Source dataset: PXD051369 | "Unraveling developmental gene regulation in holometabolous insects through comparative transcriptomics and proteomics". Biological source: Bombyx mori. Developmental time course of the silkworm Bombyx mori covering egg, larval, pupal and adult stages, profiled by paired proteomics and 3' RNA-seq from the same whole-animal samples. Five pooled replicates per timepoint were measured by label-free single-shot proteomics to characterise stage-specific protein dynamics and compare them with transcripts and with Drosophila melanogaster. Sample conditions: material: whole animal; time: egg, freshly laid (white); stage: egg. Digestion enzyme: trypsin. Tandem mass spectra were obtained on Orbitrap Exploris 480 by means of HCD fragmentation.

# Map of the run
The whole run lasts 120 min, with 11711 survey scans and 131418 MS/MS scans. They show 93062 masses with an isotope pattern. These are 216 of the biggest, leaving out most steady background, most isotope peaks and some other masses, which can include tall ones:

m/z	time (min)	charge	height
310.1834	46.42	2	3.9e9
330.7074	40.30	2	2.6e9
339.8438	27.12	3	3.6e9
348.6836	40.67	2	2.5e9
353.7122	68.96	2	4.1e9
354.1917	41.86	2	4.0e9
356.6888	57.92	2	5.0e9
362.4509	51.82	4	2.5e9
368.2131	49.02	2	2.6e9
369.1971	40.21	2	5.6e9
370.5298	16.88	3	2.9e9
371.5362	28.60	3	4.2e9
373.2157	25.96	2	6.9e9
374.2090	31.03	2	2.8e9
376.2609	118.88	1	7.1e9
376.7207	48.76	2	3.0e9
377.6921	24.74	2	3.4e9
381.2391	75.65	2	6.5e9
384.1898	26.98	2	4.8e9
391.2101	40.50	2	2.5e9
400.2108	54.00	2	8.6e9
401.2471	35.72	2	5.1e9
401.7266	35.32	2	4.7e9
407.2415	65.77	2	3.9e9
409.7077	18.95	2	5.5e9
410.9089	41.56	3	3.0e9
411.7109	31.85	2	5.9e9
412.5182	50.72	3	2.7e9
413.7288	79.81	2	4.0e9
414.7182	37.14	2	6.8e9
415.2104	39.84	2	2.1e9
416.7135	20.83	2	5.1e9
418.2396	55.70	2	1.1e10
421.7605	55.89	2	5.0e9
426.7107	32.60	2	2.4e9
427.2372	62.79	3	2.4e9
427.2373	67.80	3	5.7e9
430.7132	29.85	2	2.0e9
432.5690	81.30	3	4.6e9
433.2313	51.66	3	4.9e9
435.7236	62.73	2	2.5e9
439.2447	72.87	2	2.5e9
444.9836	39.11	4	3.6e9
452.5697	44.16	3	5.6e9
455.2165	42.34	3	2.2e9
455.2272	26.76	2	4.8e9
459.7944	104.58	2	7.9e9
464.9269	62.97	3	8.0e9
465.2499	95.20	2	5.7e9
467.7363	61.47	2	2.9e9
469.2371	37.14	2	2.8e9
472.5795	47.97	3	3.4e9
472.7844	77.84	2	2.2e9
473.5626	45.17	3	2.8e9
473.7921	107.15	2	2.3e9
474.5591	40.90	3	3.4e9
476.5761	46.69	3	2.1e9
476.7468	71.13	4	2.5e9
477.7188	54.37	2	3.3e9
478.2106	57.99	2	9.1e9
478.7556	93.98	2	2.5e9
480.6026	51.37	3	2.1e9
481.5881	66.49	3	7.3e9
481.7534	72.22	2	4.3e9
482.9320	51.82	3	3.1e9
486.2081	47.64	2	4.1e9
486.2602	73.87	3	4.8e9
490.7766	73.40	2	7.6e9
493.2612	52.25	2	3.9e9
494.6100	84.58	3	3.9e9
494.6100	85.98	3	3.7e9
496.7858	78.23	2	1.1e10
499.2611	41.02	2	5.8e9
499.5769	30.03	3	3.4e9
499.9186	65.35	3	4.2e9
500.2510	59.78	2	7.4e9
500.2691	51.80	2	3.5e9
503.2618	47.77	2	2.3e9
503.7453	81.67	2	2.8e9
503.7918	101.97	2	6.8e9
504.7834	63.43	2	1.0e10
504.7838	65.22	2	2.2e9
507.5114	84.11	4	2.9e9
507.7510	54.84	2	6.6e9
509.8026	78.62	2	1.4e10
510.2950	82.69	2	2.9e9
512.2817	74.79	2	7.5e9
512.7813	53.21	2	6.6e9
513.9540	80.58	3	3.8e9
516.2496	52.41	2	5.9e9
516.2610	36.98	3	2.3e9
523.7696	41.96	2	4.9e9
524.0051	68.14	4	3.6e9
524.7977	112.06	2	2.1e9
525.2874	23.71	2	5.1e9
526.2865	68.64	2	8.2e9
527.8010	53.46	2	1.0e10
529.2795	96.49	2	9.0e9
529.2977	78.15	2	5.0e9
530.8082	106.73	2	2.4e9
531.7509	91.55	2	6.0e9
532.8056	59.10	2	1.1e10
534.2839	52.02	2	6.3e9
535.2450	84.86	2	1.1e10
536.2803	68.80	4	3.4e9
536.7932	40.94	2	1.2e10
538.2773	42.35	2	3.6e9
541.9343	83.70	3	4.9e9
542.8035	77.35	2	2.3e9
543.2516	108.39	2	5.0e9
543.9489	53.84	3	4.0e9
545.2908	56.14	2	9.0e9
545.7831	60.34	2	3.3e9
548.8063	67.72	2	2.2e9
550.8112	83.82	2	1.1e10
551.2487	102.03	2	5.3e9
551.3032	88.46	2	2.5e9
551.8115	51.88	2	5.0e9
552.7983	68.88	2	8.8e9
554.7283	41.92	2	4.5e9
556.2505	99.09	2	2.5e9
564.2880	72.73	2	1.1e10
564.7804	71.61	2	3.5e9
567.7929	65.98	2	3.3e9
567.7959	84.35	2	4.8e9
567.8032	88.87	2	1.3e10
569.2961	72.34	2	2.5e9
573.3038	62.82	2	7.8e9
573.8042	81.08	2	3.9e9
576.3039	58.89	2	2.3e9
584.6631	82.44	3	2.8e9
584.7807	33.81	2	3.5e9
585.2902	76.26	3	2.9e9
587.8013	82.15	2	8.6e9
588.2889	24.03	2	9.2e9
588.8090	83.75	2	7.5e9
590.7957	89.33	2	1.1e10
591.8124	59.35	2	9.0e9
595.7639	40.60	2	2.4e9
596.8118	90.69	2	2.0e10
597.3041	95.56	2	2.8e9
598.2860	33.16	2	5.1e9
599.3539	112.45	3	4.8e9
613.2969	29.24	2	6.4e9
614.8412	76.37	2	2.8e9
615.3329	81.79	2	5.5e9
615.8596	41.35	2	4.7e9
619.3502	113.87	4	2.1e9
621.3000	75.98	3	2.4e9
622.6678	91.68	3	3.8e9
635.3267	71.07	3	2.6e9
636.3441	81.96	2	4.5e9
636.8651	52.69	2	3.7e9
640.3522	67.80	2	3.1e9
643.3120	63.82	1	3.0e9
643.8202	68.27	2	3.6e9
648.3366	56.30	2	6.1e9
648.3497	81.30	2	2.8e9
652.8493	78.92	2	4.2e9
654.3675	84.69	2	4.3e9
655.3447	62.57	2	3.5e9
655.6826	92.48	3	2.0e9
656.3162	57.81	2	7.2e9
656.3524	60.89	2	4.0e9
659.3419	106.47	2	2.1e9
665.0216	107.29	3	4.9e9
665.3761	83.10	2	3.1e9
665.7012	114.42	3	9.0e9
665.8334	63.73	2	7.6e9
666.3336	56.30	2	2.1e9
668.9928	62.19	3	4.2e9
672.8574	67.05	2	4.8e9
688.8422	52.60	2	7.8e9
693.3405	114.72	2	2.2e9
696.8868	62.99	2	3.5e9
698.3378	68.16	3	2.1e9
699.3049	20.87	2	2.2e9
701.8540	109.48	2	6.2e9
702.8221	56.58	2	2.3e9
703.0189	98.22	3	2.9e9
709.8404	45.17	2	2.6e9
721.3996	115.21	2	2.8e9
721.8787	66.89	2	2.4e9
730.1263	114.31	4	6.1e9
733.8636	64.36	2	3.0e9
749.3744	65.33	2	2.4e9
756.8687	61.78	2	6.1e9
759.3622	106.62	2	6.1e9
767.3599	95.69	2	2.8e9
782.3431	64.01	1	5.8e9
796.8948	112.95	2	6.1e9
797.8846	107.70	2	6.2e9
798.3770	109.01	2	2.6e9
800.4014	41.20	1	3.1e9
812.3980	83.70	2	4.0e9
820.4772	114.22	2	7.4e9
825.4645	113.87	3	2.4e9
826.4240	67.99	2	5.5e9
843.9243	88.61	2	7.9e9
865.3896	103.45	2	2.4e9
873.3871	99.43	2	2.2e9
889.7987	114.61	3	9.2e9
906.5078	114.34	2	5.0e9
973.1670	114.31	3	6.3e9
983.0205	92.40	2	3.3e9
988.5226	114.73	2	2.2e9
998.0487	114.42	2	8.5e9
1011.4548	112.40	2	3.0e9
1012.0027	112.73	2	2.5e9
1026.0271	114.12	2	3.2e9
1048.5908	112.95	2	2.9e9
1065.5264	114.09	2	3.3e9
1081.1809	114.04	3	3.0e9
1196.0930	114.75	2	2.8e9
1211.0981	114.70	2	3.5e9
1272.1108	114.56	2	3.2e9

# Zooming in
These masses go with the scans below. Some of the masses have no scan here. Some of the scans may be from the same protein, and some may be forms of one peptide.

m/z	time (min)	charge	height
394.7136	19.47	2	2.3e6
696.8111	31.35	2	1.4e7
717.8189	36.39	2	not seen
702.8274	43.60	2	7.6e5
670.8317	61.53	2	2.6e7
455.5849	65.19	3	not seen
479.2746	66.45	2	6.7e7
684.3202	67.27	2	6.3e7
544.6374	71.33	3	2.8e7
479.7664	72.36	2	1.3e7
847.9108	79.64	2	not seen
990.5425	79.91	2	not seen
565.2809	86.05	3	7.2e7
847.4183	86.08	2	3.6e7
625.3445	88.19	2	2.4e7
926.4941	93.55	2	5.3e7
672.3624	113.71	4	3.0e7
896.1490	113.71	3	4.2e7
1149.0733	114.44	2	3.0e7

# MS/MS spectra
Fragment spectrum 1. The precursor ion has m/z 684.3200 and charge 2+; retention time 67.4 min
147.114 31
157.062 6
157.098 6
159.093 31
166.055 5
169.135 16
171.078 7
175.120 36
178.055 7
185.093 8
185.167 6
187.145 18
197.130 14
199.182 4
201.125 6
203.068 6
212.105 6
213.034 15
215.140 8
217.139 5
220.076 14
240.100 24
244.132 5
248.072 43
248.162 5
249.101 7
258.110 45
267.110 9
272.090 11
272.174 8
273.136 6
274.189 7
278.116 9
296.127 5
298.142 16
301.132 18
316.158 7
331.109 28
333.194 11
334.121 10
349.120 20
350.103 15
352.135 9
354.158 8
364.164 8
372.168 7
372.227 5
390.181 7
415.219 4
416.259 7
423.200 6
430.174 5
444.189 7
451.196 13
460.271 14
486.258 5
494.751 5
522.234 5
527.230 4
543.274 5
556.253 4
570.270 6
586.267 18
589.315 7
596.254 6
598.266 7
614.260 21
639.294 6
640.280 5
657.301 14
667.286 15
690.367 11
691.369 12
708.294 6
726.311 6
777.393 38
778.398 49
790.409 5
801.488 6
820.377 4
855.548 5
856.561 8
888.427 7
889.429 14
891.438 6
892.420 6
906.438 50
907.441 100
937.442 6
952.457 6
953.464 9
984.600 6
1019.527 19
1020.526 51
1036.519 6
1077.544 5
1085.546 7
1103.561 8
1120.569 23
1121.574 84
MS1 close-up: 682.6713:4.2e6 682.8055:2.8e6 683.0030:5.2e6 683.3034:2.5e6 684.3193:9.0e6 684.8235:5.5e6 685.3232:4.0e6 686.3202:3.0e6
Assignments: 175.120 y1, 274.189 y2, 460.271 y3, 589.315 y4, 690.367 y5, 777.393 y6, 906.438 y7, 1019.527 y8, 1120.569 y9, 248.072 b2, 349.120 b3, 888.427 y7-H2O, 331.109 b3-H2O, 444.189 b4-H2O, 220.076 a2, 159.093 imm W
Sequence: SC(cam)TIESTEWVR
How sure: 99%
From: carnitine O-palmitoyltransferase (101737109, A0A8R2AIX3)

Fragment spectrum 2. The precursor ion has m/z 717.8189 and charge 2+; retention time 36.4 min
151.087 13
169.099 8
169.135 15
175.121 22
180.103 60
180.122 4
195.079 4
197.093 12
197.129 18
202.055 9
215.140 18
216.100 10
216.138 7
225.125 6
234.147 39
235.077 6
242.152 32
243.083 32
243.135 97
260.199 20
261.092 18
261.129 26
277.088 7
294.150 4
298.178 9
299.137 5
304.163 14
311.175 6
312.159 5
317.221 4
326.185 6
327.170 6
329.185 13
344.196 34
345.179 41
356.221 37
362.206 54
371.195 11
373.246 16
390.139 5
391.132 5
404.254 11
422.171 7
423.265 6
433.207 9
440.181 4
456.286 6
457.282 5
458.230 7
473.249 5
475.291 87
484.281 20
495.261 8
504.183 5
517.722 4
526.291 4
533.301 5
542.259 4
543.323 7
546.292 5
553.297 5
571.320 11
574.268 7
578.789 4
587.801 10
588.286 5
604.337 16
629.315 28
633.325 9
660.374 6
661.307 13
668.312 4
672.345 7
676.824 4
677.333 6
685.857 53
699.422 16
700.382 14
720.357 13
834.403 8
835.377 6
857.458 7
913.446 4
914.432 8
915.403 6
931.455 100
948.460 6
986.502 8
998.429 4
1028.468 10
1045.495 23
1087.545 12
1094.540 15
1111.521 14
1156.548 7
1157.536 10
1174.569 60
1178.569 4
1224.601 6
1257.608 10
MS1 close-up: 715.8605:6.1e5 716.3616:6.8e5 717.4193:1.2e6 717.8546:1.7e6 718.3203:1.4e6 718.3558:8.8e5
Assignments: 175.121 y1, 304.163 y2, 433.207 y3, 546.292 y4, 633.325 y5, 720.357 y6, 834.403 y7, 931.455 y8, 1045.495 y9, 261.092 b2, 390.139 b3, 504.183 b4, 913.446 y8-H2O, 914.432 y8-NH3, 1028.468 y9-NH3, 197.093 b2-CH4SO, 243.083 b2-H2O, 440.181 b4-CH4SO
Sequence: (ac)-AM(ox)ENPNSSIEER
How sure: 90%
From: carnitine O-palmitoyltransferase (101737109, A0A8R2AIX3)

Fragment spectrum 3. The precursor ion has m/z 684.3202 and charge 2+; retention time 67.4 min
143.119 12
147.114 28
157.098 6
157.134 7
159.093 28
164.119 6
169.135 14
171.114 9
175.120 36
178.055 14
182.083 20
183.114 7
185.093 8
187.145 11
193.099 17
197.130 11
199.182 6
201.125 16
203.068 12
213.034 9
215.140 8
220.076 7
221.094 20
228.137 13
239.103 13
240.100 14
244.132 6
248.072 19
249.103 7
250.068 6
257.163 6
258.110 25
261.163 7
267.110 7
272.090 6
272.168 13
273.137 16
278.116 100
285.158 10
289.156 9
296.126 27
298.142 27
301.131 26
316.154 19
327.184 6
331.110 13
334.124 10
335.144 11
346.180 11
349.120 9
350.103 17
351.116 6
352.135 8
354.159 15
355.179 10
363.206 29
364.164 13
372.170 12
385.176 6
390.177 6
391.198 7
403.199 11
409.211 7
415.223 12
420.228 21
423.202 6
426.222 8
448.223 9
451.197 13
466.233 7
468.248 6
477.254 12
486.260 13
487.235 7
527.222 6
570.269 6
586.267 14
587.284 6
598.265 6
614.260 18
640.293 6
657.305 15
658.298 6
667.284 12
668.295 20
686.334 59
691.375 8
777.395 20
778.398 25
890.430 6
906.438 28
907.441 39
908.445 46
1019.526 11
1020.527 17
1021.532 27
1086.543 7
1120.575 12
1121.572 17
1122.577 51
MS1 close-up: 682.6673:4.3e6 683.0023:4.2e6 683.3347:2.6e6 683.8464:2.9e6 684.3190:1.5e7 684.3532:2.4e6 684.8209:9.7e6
Same precursor as scan 1 and at about the same time. The peaks in common include scan 1's b2, b3, y1, y6, y7, y8 and y9.
Assignments: 175.120 y1, 777.395 y6, 906.438 y7, 1019.526 y8, 1120.575 y9, 248.072 b2, 349.120 b3, 257.163 y2-NH3, 331.110 b3-H2O, 220.076 a2, 159.093 imm W, 1121.572 y9 isotope
Sequence: SC(cam)TIESTEWVR
How sure: 90%
From: carnitine O-palmitoyltransferase (101737109, A0A8R2AIX3)

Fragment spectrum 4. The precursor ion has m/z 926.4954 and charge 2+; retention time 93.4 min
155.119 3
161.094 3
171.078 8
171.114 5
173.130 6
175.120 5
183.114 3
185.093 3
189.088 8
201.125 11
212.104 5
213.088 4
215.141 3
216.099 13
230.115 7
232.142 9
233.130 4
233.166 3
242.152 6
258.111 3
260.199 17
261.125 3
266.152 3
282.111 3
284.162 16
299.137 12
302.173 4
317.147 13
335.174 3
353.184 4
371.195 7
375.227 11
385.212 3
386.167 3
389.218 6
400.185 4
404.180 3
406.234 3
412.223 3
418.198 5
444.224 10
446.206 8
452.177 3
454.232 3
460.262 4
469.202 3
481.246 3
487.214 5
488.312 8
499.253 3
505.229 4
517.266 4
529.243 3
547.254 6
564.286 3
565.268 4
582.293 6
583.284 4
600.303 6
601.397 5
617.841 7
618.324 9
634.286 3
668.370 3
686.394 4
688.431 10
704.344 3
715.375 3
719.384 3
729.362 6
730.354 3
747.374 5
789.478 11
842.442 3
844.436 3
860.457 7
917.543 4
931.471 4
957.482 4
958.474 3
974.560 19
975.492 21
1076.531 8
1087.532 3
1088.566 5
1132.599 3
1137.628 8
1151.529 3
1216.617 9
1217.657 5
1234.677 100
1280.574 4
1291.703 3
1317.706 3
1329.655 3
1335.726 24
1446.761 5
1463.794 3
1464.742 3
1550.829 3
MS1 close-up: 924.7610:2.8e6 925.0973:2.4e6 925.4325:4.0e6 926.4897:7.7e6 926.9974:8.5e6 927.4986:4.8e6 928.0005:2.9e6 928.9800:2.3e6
Assignments: 260.199 y2, 375.227 y3, 488.312 y4, 601.397 y5, 688.431 y6, 789.478 y7, 917.543 y8, 974.560 y9, 1137.628 y10, 1234.677 y11, 617.841 y11 2+, 1335.726 y12, 668.370 y12 2+, 1463.794 y13, 1550.829 y14, 201.125 b2, 302.173 b3, 517.266 b5, 715.375 b7, 1217.657 y11-NH3, 1317.706 y12-H2O, 1446.761 y13-NH3, 183.114 b2-H2O, 284.162 b3-H2O, 371.195 b4-H2O, 499.253 b5-H2O, 600.303 b6-H2O, 173.130 a2, 161.094 internal-ST-CO, 171.078 internal-ST-H2O, 189.088 internal-ST, 212.104 internal-QT-H2O, 216.099 internal-SQ, 230.115 internal-QT, 233.130 internal-PY-CO, 261.125 internal-PY, 299.137 internal-TSQ-H2O, 317.147 internal-TSQ, 404.180 internal-STSQ, 418.198 internal-TSQT, 446.206 internal-PYGQ, 547.254 internal-PYGQT, 634.286 internal-PYGQTS
Sequence: LSTSQTPYGQTSLLDLK
How sure: 99%
From: carnitine O-palmitoyltransferase (101737109, A0A8R2AIX3)

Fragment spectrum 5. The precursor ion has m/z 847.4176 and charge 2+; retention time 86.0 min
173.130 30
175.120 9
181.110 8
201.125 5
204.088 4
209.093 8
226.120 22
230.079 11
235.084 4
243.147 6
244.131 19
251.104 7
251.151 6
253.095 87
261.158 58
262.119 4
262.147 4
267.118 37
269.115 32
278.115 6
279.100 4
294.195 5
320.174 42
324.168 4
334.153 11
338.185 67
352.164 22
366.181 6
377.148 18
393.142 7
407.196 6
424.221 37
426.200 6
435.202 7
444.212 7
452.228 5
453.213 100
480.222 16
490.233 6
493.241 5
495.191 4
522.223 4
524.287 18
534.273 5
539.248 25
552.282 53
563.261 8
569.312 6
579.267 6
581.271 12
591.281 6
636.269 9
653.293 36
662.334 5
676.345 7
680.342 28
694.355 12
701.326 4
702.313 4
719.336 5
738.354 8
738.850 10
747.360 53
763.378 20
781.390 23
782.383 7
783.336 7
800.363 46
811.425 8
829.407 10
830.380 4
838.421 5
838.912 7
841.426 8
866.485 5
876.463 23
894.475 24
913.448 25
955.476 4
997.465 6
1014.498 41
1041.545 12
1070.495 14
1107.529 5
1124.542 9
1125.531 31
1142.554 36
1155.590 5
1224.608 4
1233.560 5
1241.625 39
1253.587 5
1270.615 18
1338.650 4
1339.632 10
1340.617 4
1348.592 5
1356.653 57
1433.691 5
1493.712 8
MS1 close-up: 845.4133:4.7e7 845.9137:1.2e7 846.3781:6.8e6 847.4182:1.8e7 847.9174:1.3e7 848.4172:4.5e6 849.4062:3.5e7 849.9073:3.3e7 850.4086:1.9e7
Assignments: 261.158 y2, 424.221 y3, 539.248 y4, 653.293 y5, 800.363 y6, 913.448 y7, 1014.498 y8, 1142.554 y9, 1241.625 y10, 1356.653 y11, 1493.712 y12, 747.360 y12 2+, 201.125 b2, 338.185 b3, 453.213 b4, 552.282 b5, 680.342 b6, 781.390 b7, 894.475 b8, 1041.545 b9, 1155.590 b10, 1270.615 b11, 1433.691 b12, 243.147 y2-H2O, 244.131 y2-NH3, 407.196 y3-NH3, 522.223 y4-NH3, 636.269 y5-NH3, 783.336 y6-NH3, 997.465 y8-NH3, 1124.542 y9-H2O, 1125.531 y9-NH3, 1224.608 y10-NH3, 1338.650 y11-H2O, 1339.632 y11-NH3, 738.354 y12-H2O 2+, 738.850 y12-NH3 2+, 320.174 b3-H2O, 435.202 b4-H2O, 534.273 b5-H2O, 662.334 b6-H2O, 763.378 b7-H2O, 876.463 b8-H2O, 1253.587 b11-NH3, 173.130 a2, 524.287 a5, 866.485 a8, 838.421 parent-H2O 2+, 838.912 parent-NH3 2+, 230.079 internal-ND, 251.104 internal-DY-CO, 251.151 internal-LH, 253.095 internal-HD, 262.119 internal-FN, 278.115 internal-YN, 279.100 internal-DY, 352.164 internal-HDV, 366.181 internal-LHD, 377.148 internal-FND, 393.142 internal-NDY, 444.212 internal-DVQT, 480.222 internal-HDVQ, 490.233 internal-LFND
Sequence: SLHDVQTLFNDYNK
How sure: 99%
From: carnitine O-palmitoyltransferase (101737109, A0A8R2AIX3)

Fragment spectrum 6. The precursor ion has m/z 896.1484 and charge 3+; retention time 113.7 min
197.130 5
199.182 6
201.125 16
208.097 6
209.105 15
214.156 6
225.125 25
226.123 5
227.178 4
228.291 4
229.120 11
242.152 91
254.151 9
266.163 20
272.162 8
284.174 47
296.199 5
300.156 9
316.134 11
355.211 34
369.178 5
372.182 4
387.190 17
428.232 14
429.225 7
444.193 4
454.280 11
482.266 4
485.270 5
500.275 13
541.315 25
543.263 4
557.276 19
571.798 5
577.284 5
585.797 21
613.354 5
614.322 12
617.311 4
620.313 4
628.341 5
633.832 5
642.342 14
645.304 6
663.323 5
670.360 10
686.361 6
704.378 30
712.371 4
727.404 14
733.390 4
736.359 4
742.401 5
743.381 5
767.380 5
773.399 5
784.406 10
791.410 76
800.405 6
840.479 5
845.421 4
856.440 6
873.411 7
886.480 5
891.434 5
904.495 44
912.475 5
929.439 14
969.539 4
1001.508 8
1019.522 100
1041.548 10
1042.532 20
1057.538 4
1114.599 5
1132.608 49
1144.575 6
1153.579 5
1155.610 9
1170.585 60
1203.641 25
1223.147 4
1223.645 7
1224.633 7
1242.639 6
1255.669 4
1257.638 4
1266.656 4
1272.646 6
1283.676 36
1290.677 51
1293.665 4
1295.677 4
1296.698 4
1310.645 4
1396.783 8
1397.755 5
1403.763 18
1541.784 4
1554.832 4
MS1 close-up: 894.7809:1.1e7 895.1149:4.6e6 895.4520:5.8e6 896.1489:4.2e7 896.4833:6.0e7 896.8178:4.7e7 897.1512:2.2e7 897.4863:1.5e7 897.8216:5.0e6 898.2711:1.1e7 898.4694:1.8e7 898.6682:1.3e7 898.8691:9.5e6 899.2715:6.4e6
Assignments: 284.174 y2, 355.211 y3, 454.280 y4, 541.315 y5, 704.378 y6, 791.410 y7, 904.495 y8, 1019.522 y9, 1132.608 y10, 1203.641 y11, 1290.677 y12, 1403.763 y13, 1223.147 y21 2+, 242.152 b2, 428.232 b3, 557.276 b4, 670.360 b5, 784.406 b6, 1041.548 b8, 1170.585 b9, 585.797 b9 2+, 1283.676 b10, 642.342 b10 2+, 742.401 b12 2+, 1554.832 b13, 266.163 y2-H2O, 686.361 y6-H2O, 773.399 y7-H2O, 886.480 y8-H2O, 1001.508 y9-H2O, 1114.599 y10-H2O, 225.125 b2-NH3, 767.380 b6-NH3, 577.284 b9-NH3 2+, 1266.656 b10-NH3, 633.832 b10-NH3 2+, 733.390 b12-H2O 2+, 214.156 a2, 1255.669 a10, 199.182 internal-IL-CO, 201.125 internal-LS, 209.105 internal-AH, 227.178 internal-IL, 229.120 internal-ID, 254.151 internal-LSA-H2O, 272.162 internal-LSA, 300.156 internal-AID, 316.134 internal-WE, 369.178 internal-KEE-H2O, 372.182 internal-EEI, 387.190 internal-KEE, 444.193 internal-QWE, 500.275 internal-KEEI, 543.263 internal-WELN, 1223.645 y21 2+ isotope
Sequence: LQWELNKEEILSAIDISYSVAHK
How sure: 99%
From: carnitine O-palmitoyltransferase (101737109, A0A8R2AIX3)

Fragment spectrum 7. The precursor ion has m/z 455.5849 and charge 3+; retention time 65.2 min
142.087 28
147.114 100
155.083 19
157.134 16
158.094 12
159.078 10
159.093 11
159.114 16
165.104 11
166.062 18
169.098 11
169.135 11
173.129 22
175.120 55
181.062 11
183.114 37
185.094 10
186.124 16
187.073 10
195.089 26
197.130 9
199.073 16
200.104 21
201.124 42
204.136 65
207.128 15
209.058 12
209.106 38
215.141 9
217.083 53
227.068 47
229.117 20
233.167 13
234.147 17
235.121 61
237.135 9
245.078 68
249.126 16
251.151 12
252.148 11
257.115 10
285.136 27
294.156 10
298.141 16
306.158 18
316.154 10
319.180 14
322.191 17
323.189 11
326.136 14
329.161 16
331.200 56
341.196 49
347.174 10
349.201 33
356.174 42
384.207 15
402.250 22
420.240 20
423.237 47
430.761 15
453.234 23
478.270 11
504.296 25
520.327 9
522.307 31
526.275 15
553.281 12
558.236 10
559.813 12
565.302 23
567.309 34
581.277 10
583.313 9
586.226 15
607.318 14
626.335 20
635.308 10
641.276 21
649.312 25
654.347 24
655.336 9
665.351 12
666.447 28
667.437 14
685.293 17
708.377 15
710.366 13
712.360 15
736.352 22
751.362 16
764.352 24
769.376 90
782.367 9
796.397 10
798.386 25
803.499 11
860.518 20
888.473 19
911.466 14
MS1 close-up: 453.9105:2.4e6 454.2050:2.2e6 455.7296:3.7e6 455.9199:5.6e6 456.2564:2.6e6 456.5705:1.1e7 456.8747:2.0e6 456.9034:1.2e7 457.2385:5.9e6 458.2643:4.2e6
Assignments: 147.114 y1, 204.136 y2, 341.196 y3, 803.499 y7, 402.250 y7 2+, 860.518 y8, 430.761 y8 2+, 504.296 y9 2+, 626.335 y11 2+, 229.117 b2, 798.386 b7, 911.466 b8, 186.124 y2-H2O, 559.813 y10-H2O 2+, 201.124 a2
Sequence: LDEFGHVLLHGK
How sure: 99%
From: carnitine O-palmitoyltransferase (101737109, A0A8R2AIX3)

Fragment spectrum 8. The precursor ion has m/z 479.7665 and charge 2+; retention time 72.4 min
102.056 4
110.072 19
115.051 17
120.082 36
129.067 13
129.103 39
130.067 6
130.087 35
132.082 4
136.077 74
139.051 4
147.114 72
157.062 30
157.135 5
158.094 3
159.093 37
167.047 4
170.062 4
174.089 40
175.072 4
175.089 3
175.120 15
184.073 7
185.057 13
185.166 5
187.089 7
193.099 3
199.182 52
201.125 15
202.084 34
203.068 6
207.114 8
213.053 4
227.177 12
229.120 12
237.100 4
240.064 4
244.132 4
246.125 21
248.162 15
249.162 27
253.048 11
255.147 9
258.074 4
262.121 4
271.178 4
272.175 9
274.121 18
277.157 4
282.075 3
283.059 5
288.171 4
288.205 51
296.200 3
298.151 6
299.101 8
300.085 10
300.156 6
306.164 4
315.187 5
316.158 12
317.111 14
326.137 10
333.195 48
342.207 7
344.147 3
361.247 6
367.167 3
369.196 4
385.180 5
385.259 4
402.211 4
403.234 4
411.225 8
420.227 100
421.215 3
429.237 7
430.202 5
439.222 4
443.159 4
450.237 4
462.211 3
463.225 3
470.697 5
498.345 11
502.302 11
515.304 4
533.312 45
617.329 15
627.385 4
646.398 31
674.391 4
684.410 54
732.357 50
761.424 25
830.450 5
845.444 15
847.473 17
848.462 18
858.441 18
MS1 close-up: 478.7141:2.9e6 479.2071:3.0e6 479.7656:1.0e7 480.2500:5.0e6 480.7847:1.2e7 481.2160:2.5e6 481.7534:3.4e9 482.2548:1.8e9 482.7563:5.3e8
Assignments: 175.120 y1, 288.205 y2, 403.234 y3, 502.302 y4, 617.329 y5, 732.357 y6, 845.444 y7, 227.177 b2, 342.207 b3, 158.094 y1-NH3, 271.178 y2-NH3, 439.222 b4-H2O, 199.182 a2
Sequence: LLN(deam)DVDLR
How sure: 99%
From: carnitine O-palmitoyltransferase (101737109, A0A8R2AIX3)

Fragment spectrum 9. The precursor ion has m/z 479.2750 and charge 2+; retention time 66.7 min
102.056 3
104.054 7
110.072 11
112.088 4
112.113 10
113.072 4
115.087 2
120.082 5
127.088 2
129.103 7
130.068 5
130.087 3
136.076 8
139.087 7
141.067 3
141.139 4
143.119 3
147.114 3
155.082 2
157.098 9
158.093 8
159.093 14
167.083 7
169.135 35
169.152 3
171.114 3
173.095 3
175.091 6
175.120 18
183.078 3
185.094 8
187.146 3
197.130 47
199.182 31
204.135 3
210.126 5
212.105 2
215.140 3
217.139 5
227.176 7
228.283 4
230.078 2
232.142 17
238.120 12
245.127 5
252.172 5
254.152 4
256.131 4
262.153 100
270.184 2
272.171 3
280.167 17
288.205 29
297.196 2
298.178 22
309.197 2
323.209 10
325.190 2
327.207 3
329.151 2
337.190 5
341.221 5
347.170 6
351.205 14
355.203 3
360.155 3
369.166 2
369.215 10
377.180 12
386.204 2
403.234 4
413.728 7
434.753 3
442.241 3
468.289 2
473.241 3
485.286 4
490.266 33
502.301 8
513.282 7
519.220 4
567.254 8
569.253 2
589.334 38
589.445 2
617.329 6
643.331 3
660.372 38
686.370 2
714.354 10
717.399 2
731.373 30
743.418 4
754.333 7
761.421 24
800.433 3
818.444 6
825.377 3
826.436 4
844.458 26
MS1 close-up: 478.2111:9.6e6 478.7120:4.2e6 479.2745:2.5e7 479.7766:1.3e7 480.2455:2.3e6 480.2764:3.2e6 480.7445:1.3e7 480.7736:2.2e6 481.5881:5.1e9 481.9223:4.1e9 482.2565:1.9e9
Relative to scan 8, the neutral mass is about 0.98 Da lighter. Recurring here: scan 8's b2, y1, y2, y3, y4 and y5. Moved by the same mass: that scan's b3 to 341.221, y6 to 731.373, y7 to 844.458.
Assignments: 175.120 y1, 288.205 y2, 403.234 y3, 502.301 y4, 617.329 y5, 731.373 y6, 844.458 y7, 227.176 b2, 341.221 b3, 158.093 y1-NH3, 386.204 y3-NH3, 413.728 y7-H2O 2+, 323.209 b3-H2O, 199.182 a2, 112.088 imm R-NH3
Sequence: LLNDVDLR
How sure: 99%
From: carnitine O-palmitoyltransferase (101737109, A0A8R2AIX3)

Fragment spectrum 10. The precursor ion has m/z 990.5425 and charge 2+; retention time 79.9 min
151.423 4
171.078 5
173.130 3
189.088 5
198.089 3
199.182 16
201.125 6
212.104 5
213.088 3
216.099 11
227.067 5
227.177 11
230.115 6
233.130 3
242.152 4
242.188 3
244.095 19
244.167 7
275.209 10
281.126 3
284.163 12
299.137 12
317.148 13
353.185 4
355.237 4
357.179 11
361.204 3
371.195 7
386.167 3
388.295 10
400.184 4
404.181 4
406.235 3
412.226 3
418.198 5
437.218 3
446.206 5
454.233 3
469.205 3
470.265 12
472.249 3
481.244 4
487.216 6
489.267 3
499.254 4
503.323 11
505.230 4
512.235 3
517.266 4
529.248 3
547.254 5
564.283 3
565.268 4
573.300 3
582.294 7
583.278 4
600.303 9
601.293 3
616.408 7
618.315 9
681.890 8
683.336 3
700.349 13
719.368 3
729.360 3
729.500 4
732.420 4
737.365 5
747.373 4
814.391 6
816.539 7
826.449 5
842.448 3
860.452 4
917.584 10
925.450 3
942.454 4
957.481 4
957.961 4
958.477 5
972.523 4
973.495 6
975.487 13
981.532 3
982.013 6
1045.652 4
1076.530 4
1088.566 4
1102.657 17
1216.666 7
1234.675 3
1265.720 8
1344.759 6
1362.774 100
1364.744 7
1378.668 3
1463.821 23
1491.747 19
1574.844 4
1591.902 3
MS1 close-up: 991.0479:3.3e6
Against scan 4, this peptide measures about 128.09 Da heavier. Shared peaks include that scan's b2 and b5. Moved by the same mass: that scan's y2 to 388.295 (y3 here), y3 to 503.323 (y4 here), y4 to 616.408 (y5 here), y5 to 729.500 (y6 here), y9 to 1102.657 (y10 here).
Assignments: 275.209 y2, 388.295 y3, 503.323 y4, 616.408 y5, 729.500 y6, 1102.657 y10, 1265.720 y11, 1362.774 y12, 681.890 y12 2+, 1463.821 y13, 732.420 y13 2+, 201.125 b2, 517.266 b5, 618.315 b6, 1344.759 y12-H2O, 1574.844 y14-NH3, 284.163 b3-H2O, 371.195 b4-H2O, 499.254 b5-H2O, 600.303 b6-H2O, 601.293 b6-NH3, 173.130 a2, 981.532 parent-H2O 2+, 171.078 internal-ST-H2O, 189.088 internal-ST, 198.089 internal-SQ-H2O, 199.182 internal-LL-CO, 212.104 internal-QT-H2O, 216.099 internal-SQ, 227.177 internal-LL, 230.115 internal-QT, 242.188 internal-LK, 299.137 internal-TSQ-H2O, 317.148 internal-TSQ, 404.181 internal-STSQ, 418.198 internal-TSQT, 446.206 internal-PYGQ, 547.254 internal-PYGQT
Sequence: LSTSQTPYGQTSLLDLKK
How sure: 99%
From: carnitine O-palmitoyltransferase (101737109, A0A8R2AIX3)

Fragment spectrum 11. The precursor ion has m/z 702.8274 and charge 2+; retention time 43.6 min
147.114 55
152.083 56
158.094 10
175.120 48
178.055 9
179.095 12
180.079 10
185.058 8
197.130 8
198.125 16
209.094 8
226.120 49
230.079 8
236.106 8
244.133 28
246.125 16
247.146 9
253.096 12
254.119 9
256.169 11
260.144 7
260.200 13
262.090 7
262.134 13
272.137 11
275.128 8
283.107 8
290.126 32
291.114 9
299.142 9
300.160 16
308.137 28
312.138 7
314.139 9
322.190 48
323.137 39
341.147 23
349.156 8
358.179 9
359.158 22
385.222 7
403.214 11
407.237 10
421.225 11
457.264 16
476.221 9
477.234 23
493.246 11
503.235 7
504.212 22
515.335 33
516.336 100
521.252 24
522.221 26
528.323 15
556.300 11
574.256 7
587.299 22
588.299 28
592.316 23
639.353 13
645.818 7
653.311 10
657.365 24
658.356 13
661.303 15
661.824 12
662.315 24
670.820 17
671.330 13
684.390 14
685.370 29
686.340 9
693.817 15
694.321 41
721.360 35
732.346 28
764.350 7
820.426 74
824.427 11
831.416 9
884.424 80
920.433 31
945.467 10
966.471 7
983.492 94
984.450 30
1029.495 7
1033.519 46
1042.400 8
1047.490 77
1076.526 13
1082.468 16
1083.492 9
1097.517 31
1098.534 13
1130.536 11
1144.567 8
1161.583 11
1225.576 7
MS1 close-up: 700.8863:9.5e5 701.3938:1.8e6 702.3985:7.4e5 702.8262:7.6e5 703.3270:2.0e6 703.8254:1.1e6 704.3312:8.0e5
Assignments: 147.114 y1, 260.200 y2, 407.237 y3, 592.316 y5, 721.360 y6, 884.424 y7, 1047.490 y8, 588.299 y9 2+, 230.079 b2, 358.179 b3, 528.323 y5-CH4SO, 657.365 y6-CH4SO, 820.426 y7-CH4SO, 983.492 y8-CH4SO, 1029.495 y8-H2O, 556.300 y9-CH4SO 2+, 341.147 b3-NH3, 503.235 b4-H2O, 504.212 b4-NH3, 693.817 parent-H2O 2+, 694.321 parent-NH3 2+
Sequence: DNKYYEANM(ox)IK
How sure: 90%
From: Vitellogenin (VG, Q27309)

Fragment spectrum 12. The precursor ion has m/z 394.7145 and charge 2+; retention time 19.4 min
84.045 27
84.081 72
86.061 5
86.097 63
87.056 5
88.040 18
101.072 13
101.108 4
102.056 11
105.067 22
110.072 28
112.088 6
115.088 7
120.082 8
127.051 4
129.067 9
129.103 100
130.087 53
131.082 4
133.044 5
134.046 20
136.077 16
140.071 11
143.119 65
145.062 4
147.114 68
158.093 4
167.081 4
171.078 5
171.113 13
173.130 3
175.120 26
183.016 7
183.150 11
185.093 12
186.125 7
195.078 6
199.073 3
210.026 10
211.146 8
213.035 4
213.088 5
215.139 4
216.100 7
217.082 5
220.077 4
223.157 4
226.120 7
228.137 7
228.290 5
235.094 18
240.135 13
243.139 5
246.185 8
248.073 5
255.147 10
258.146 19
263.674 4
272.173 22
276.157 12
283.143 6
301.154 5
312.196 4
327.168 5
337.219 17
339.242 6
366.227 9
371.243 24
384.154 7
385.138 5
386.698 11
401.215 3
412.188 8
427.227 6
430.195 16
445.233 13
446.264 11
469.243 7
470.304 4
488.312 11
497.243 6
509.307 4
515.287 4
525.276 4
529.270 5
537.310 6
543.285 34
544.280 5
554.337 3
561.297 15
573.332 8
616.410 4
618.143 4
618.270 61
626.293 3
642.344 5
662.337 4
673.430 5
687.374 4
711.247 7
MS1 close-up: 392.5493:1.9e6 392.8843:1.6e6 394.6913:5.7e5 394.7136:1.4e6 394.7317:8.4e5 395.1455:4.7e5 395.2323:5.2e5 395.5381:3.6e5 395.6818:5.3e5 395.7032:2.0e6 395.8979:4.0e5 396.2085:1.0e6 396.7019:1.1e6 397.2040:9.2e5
Assignments: 134.046 y1, 235.094 y2, 445.233 y4, 573.332 y5, 687.374 y6, 216.100 b2, 554.337 b5, 217.082 y2-H2O, 427.227 y4-H2O, 199.073 b2-NH3, 327.168 b3-NH3, 537.310 b5-NH3, 84.081 imm K-NH3, 86.097 imm L/I, 87.056 imm N, 88.040 imm D, 101.108 imm K
Sequence: TNKPITD
How sure: 90%
From: carnitine O-palmitoyltransferase (101737109, A0A8R2AIX3)
Another precursor seems to contribute: DGKEIVK, 2+, precursor 394.73. Ions: 147.114 y1, 246.185 y2, 301.154 b3, 430.195 b4, 488.312 y4, 543.285 b5, 616.410 y5, 673.430 y6

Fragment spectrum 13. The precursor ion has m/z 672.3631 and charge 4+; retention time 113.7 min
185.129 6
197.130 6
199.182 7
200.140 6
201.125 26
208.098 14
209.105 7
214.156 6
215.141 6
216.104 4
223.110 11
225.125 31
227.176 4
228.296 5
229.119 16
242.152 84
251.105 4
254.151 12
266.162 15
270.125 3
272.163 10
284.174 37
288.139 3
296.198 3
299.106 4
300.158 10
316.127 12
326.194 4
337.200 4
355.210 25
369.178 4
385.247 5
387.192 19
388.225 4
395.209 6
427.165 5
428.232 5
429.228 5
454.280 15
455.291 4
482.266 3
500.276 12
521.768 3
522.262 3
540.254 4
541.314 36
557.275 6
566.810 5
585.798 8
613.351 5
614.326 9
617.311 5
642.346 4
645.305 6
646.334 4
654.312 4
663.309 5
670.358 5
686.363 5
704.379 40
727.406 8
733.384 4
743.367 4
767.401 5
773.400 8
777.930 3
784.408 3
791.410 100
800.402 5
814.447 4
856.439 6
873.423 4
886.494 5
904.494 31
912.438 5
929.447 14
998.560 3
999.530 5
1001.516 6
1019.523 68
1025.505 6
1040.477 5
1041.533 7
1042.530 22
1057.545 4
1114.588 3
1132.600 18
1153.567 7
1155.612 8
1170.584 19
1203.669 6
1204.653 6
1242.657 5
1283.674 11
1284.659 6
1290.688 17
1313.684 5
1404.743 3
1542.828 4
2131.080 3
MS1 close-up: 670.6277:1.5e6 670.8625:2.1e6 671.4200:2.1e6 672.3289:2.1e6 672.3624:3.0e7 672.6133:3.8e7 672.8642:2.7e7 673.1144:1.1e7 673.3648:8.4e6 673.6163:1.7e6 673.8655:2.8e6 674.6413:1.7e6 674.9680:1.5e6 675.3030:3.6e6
The same neutral mass as scan 6, at another charge and at about the same time. The peaks in common include that scan's y4, y5, y6, y7, y8, y9, y10 and y12.
Assignments: 284.174 y2, 355.210 y3, 454.280 y4, 541.314 y5, 704.379 y6, 791.410 y7, 904.494 y8, 1019.523 y9, 1132.600 y10, 566.810 y10 2+, 1290.688 y12, 242.152 b2, 428.232 b3, 557.275 b4, 670.358 b5, 784.408 b6, 1041.533 b8, 1170.584 b9, 585.798 b9 2+, 1283.674 b10, 642.346 b10 2+, 266.162 y2-H2O, 337.200 y3-H2O, 686.363 y6-H2O, 773.400 y7-H2O, 886.494 y8-H2O, 1001.516 y9-H2O, 1114.588 y10-H2O, 814.447 y15-H2O 2+, 225.125 b2-NH3, 540.254 b4-NH3, 1153.567 b9-NH3, 733.384 b12-H2O 2+, 214.156 a2, 185.129 internal-AI, 199.182 internal-IL-CO, 201.125 internal-LS, 209.105 internal-AH, 223.110 internal-SY-CO, 227.176 internal-IL, 229.119 internal-ID, 251.105 internal-SY, 254.151 internal-LSA-H2O, 272.163 internal-LSA, 300.158 internal-AID, 369.178 internal-KEE-H2O, 385.247 internal-ILSA, 387.192 internal-KEE, 395.209 internal-SVAH, 500.276 internal-KEEI
Sequence: LQWELNKEEILSAIDISYSVAHK
How sure: 99%
From: carnitine O-palmitoyltransferase (101737109, A0A8R2AIX3)

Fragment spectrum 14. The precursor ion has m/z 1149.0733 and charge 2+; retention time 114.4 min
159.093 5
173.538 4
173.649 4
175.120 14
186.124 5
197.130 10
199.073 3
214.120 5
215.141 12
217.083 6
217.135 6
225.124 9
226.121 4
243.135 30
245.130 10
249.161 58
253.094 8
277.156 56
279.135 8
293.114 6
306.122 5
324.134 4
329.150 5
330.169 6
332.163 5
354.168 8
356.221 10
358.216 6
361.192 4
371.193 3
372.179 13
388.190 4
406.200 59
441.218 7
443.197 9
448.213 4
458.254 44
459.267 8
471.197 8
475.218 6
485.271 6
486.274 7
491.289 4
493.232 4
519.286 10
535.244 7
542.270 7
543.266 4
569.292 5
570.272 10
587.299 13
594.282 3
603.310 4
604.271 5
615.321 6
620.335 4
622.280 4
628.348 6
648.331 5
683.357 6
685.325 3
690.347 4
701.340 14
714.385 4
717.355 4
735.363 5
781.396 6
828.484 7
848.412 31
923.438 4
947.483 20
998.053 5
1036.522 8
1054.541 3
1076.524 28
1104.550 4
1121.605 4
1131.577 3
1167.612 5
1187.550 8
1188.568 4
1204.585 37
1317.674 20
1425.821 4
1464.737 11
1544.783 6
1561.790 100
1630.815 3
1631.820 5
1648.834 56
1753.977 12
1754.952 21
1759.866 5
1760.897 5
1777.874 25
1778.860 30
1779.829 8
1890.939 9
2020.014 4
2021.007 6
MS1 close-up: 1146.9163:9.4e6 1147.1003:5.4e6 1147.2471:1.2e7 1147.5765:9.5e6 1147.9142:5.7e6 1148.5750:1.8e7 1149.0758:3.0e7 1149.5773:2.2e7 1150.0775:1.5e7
Assignments: 175.120 y1, 458.254 y3, 587.299 y4, 701.340 y5, 848.412 y6, 947.483 y7, 1076.524 y8, 1204.585 y9, 1317.674 y10, 1464.737 y11, 1561.790 y12, 781.396 y12 2+, 1648.834 y13, 1777.874 y14, 1890.939 y15, 2020.014 y16, 277.156 b2, 406.200 b3, 519.286 b4, 648.331 b5, 735.363 b6, 569.292 y4-H2O, 570.272 y4-NH3, 1187.550 y9-NH3, 594.282 y9-NH3 2+, 1630.815 y13-H2O, 1759.866 y14-H2O, 388.190 b3-H2O, 717.355 b6-H2O, 249.161 a2, 491.289 a4, 620.335 a5, 199.073 internal-ES-H2O, 215.141 internal-LE-CO, 217.083 internal-ES, 217.135 internal-PF-CO, 225.124 internal-LE-H2O, 243.135 internal-LE, 245.130 internal-PF, 330.169 internal-LES, 332.163 internal-SPF, 354.168 internal-ELE-H2O, 356.221 internal-LEL, 358.216 internal-PFL, 361.192 internal-VFN, 371.193 internal-LQE, 372.179 internal-ELE, 486.274 internal-PFLQ, 615.321 internal-PFLQE, 714.385 internal-PFLQEV, 159.093 imm W, 1631.820 y13-H2O isotope, 2021.007 y16 isotope
Sequence: YLELESPFLQEVFNEPWR selected as M+1
How sure: 99%
From: carnitine O-palmitoyltransferase (101737109, A0A8R2AIX3)

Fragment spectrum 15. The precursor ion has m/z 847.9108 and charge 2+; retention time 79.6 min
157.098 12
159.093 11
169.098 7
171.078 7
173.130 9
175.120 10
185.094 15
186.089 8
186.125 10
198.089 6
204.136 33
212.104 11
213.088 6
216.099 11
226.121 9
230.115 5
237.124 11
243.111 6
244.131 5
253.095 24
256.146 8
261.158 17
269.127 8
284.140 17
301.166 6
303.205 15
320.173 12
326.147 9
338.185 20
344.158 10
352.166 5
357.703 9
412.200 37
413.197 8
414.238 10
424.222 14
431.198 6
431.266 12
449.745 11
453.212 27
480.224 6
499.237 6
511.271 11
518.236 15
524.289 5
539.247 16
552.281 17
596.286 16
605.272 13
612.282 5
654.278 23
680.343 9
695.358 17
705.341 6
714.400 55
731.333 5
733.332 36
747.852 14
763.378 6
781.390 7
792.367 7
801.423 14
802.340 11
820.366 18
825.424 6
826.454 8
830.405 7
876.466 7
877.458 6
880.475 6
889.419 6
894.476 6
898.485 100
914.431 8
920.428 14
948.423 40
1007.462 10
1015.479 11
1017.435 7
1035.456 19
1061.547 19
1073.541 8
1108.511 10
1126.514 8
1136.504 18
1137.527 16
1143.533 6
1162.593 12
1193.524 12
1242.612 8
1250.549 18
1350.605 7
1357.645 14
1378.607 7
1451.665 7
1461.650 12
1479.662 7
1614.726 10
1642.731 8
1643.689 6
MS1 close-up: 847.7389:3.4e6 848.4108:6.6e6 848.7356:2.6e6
Against scan 5, this peptide measures about 0.99 Da heavier. The peaks in common include that scan's b4, b5, b6, b7, b8, y2, y3 and y4. Moved by the same mass: scan 5's y5 to 654.278, y7 to 914.431, y8 to 1015.479, y9 to 1143.533, y10 to 1242.612.
Assignments: 261.158 y2, 424.222 y3, 539.247 y4, 654.278 y5, 914.431 y7, 1015.479 y8, 1143.533 y9, 1242.612 y10, 1357.645 y11, 747.852 y12 2+, 338.185 b3, 453.212 b4, 552.281 b5, 680.343 b6, 781.390 b7, 894.476 b8, 244.131 y2-NH3, 499.237 y8-H2O 2+, 1126.514 y9-NH3, 320.173 b3-H2O, 763.378 b7-H2O, 876.466 b8-H2O, 173.130 a2, 524.289 a5, 352.166 internal-HDV, 480.224 internal-HDVQ
Sequence: SLHDVQTLFN(deam)DYNK
How sure: 99%
From: carnitine O-palmitoyltransferase (101737109, A0A8R2AIX3)

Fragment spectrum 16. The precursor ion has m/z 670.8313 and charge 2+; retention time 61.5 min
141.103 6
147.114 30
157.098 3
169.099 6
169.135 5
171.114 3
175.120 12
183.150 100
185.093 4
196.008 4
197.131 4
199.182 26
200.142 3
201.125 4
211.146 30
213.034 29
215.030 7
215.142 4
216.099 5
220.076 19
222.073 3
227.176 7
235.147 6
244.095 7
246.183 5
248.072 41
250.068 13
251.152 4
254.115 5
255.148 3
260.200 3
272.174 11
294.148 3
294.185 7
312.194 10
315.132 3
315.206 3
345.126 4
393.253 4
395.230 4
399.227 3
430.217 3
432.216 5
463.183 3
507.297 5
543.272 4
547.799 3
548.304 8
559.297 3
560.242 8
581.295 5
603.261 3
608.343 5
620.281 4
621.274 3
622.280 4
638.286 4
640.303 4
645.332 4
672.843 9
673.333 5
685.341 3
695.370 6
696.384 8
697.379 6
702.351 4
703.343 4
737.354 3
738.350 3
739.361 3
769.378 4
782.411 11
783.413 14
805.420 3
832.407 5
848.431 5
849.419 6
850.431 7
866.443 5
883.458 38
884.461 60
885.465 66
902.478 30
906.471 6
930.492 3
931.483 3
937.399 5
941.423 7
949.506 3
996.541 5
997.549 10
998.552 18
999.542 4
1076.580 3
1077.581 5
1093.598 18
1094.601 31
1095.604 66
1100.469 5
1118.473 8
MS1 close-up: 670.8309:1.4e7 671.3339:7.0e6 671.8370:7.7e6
Assignments: 147.114 y1, 246.183 y2, 393.253 y3, 507.297 y4, 608.343 y5, 782.411 y7, 883.458 y8, 996.541 y9, 1093.598 y10, 248.072 b2, 345.126 b3, 1076.580 y10-NH3, 220.076 a2
Sequence: SC(cam)PITSSTNFVK
How sure: 99%
From: carnitine O-palmitoyltransferase (101737109, A0A8R2AIX3)

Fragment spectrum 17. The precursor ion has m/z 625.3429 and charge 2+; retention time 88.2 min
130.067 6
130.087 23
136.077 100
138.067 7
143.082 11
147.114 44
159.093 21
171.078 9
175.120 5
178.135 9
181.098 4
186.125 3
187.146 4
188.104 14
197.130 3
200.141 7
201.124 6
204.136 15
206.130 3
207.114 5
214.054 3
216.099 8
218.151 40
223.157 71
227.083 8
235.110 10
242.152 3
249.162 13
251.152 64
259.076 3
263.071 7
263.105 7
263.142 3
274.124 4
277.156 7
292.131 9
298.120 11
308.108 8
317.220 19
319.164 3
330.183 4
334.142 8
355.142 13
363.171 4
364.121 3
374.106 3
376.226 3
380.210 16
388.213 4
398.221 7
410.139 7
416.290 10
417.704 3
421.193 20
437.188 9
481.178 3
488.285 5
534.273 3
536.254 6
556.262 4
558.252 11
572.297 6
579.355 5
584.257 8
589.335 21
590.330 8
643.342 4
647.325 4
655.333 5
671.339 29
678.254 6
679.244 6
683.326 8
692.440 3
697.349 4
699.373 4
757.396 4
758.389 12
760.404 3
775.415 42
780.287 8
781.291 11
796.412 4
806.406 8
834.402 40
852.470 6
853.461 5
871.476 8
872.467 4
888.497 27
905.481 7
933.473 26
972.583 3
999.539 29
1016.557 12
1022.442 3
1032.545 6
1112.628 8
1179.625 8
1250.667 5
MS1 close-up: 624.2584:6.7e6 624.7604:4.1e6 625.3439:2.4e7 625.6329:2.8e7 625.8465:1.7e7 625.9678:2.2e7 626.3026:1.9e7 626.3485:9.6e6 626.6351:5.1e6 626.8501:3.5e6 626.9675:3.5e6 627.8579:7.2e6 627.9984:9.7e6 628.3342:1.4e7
Assignments: 147.114 y1, 218.151 y2, 317.220 y3, 416.290 y4, 579.355 y5, 692.440 y6, 852.470 y7, 999.539 y8, 1112.628 y9, 251.152 b2, 398.221 b3, 558.252 b4, 671.339 b5, 834.402 b6, 417.704 b6 2+, 933.473 b7, 1032.545 b8, 130.087 y1-NH3, 200.141 y2-H2O, 201.124 y2-NH3, 380.210 b3-H2O, 223.157 a2, 643.342 a5, 806.406 a6, 905.481 a7, 249.162 internal-LY-CO, 263.142 internal-YV, 274.124 internal-C(cam)L, 277.156 internal-LY, 308.108 internal-FC(cam), 376.226 internal-LYV, 421.193 internal-LFC(cam), 437.188 internal-C(cam)LY, 536.254 internal-C(cam)LYV, 584.257 internal-FC(cam)LY, 136.077 imm Y
Sequence: HLFC(cam)LYVVAK
How sure: 99%
From: carnitine O-palmitoyltransferase (101737109, A0A8R2AIX3)

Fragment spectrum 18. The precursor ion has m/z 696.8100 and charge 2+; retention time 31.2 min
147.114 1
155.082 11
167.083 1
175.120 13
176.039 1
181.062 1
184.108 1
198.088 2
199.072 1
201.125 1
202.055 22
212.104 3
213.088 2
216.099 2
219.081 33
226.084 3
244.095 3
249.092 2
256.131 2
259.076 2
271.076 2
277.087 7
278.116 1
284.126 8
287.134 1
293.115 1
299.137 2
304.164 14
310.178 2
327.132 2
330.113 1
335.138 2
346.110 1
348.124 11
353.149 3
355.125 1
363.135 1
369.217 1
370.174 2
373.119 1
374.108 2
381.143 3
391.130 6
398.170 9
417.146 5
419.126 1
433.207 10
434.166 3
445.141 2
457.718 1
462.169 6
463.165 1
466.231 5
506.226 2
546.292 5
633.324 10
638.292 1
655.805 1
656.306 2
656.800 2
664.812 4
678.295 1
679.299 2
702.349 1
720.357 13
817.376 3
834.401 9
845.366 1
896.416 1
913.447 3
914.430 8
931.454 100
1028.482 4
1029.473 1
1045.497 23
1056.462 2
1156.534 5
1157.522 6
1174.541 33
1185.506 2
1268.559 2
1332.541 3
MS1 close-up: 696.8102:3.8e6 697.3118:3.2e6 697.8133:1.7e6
Against scan 2, this peptide measures about 42.02 Da lighter. Shared peaks include that scan's y2, y3, y4, y5, y6, y7, y8 and y9. Moved by the same mass: that scan's b2 to 219.081, b3 to 348.124, b4 to 462.169.
Assignments: 175.120 y1, 304.164 y2, 433.207 y3, 546.292 y4, 633.324 y5, 720.357 y6, 834.401 y7, 931.454 y8, 466.231 y8 2+, 1045.497 y9, 1174.541 y10, 219.081 b2, 348.124 b3, 462.169 b4, 287.134 y2-NH3, 702.349 y6-H2O, 817.376 y7-NH3, 913.447 y8-H2O, 914.430 y8-NH3, 457.718 y8-NH3 2+, 1156.534 y10-H2O, 1157.522 y10-NH3, 155.082 b2-CH4SO, 284.126 b3-CH4SO, 330.113 b3-H2O, 398.170 b4-CH4SO, 445.141 b4-NH3, 896.416 b9-CH4SO, 664.812 parent-CH4SO 2+, 184.108 internal-NP-CO, 201.125 internal-SI, 212.104 internal-NP, 216.099 internal-EN-CO, 226.084 internal-EN-H2O, 244.095 internal-EN, 249.092 internal-M(ox)E-CO, 259.076 internal-M(ox)E-H2O, 277.087 internal-M(ox)E, 299.137 internal-PNS, 373.119 internal-M(ox)EN-H2O, 391.130 internal-M(ox)EN
Sequence: AM(ox)ENPNSSIEER
How sure: 99%
From: carnitine O-palmitoyltransferase (101737109, A0A8R2AIX3)

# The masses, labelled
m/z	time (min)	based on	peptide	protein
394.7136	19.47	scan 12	TNKPITD	carnitine O-palmitoyltransferase (A0A8R2AIX3)
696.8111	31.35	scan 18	AM(ox)ENPNSSIEER	carnitine O-palmitoyltransferase (A0A8R2AIX3)
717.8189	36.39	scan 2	(ac)-AM(ox)ENPNSSIEER	carnitine O-palmitoyltransferase (A0A8R2AIX3)
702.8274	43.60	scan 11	DNKYYEANM(ox)IK	VG
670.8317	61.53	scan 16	SC(cam)PITSSTNFVK	carnitine O-palmitoyltransferase (A0A8R2AIX3)
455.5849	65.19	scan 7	LDEFGHVLLHGK	carnitine O-palmitoyltransferase (A0A8R2AIX3)
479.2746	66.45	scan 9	LLNDVDLR	carnitine O-palmitoyltransferase (A0A8R2AIX3)
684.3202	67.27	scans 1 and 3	SC(cam)TIESTEWVR	carnitine O-palmitoyltransferase (A0A8R2AIX3)
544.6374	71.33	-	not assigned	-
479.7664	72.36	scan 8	LLN(deam)DVDLR	carnitine O-palmitoyltransferase (A0A8R2AIX3)
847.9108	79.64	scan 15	SLHDVQTLFN(deam)DYNK	carnitine O-palmitoyltransferase (A0A8R2AIX3)
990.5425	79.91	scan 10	LSTSQTPYGQTSLLDLKK	carnitine O-palmitoyltransferase (A0A8R2AIX3)
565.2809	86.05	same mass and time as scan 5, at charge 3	SLHDVQTLFNDYNK	carnitine O-palmitoyltransferase (A0A8R2AIX3)
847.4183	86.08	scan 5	SLHDVQTLFNDYNK	carnitine O-palmitoyltransferase (A0A8R2AIX3)
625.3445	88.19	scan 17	HLFC(cam)LYVVAK	carnitine O-palmitoyltransferase (A0A8R2AIX3)
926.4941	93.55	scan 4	LSTSQTPYGQTSLLDLK	carnitine O-palmitoyltransferase (A0A8R2AIX3)
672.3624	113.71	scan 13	LQWELNKEEILSAIDISYSVAHK	carnitine O-palmitoyltransferase (A0A8R2AIX3)
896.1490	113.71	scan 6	LQWELNKEEILSAIDISYSVAHK	carnitine O-palmitoyltransferase (A0A8R2AIX3)
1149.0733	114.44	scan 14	YLELESPFLQEVFNEPWR selected as M+1	carnitine O-palmitoyltransferase (A0A8R2AIX3)

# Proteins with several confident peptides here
- Scans 1, 2, 3, 4, 5, 6, 7, 8, 9, 10, 12, 13, 14, 15, 16, 17 and 18: 12 peptides of carnitine O-palmitoyltransferase (101737109, A0A8R2AIX3). These scans cover residues 434-445, 515-545, 605-627, 654-699, 739-750, 755-768 and 772-778 of its 778 residues.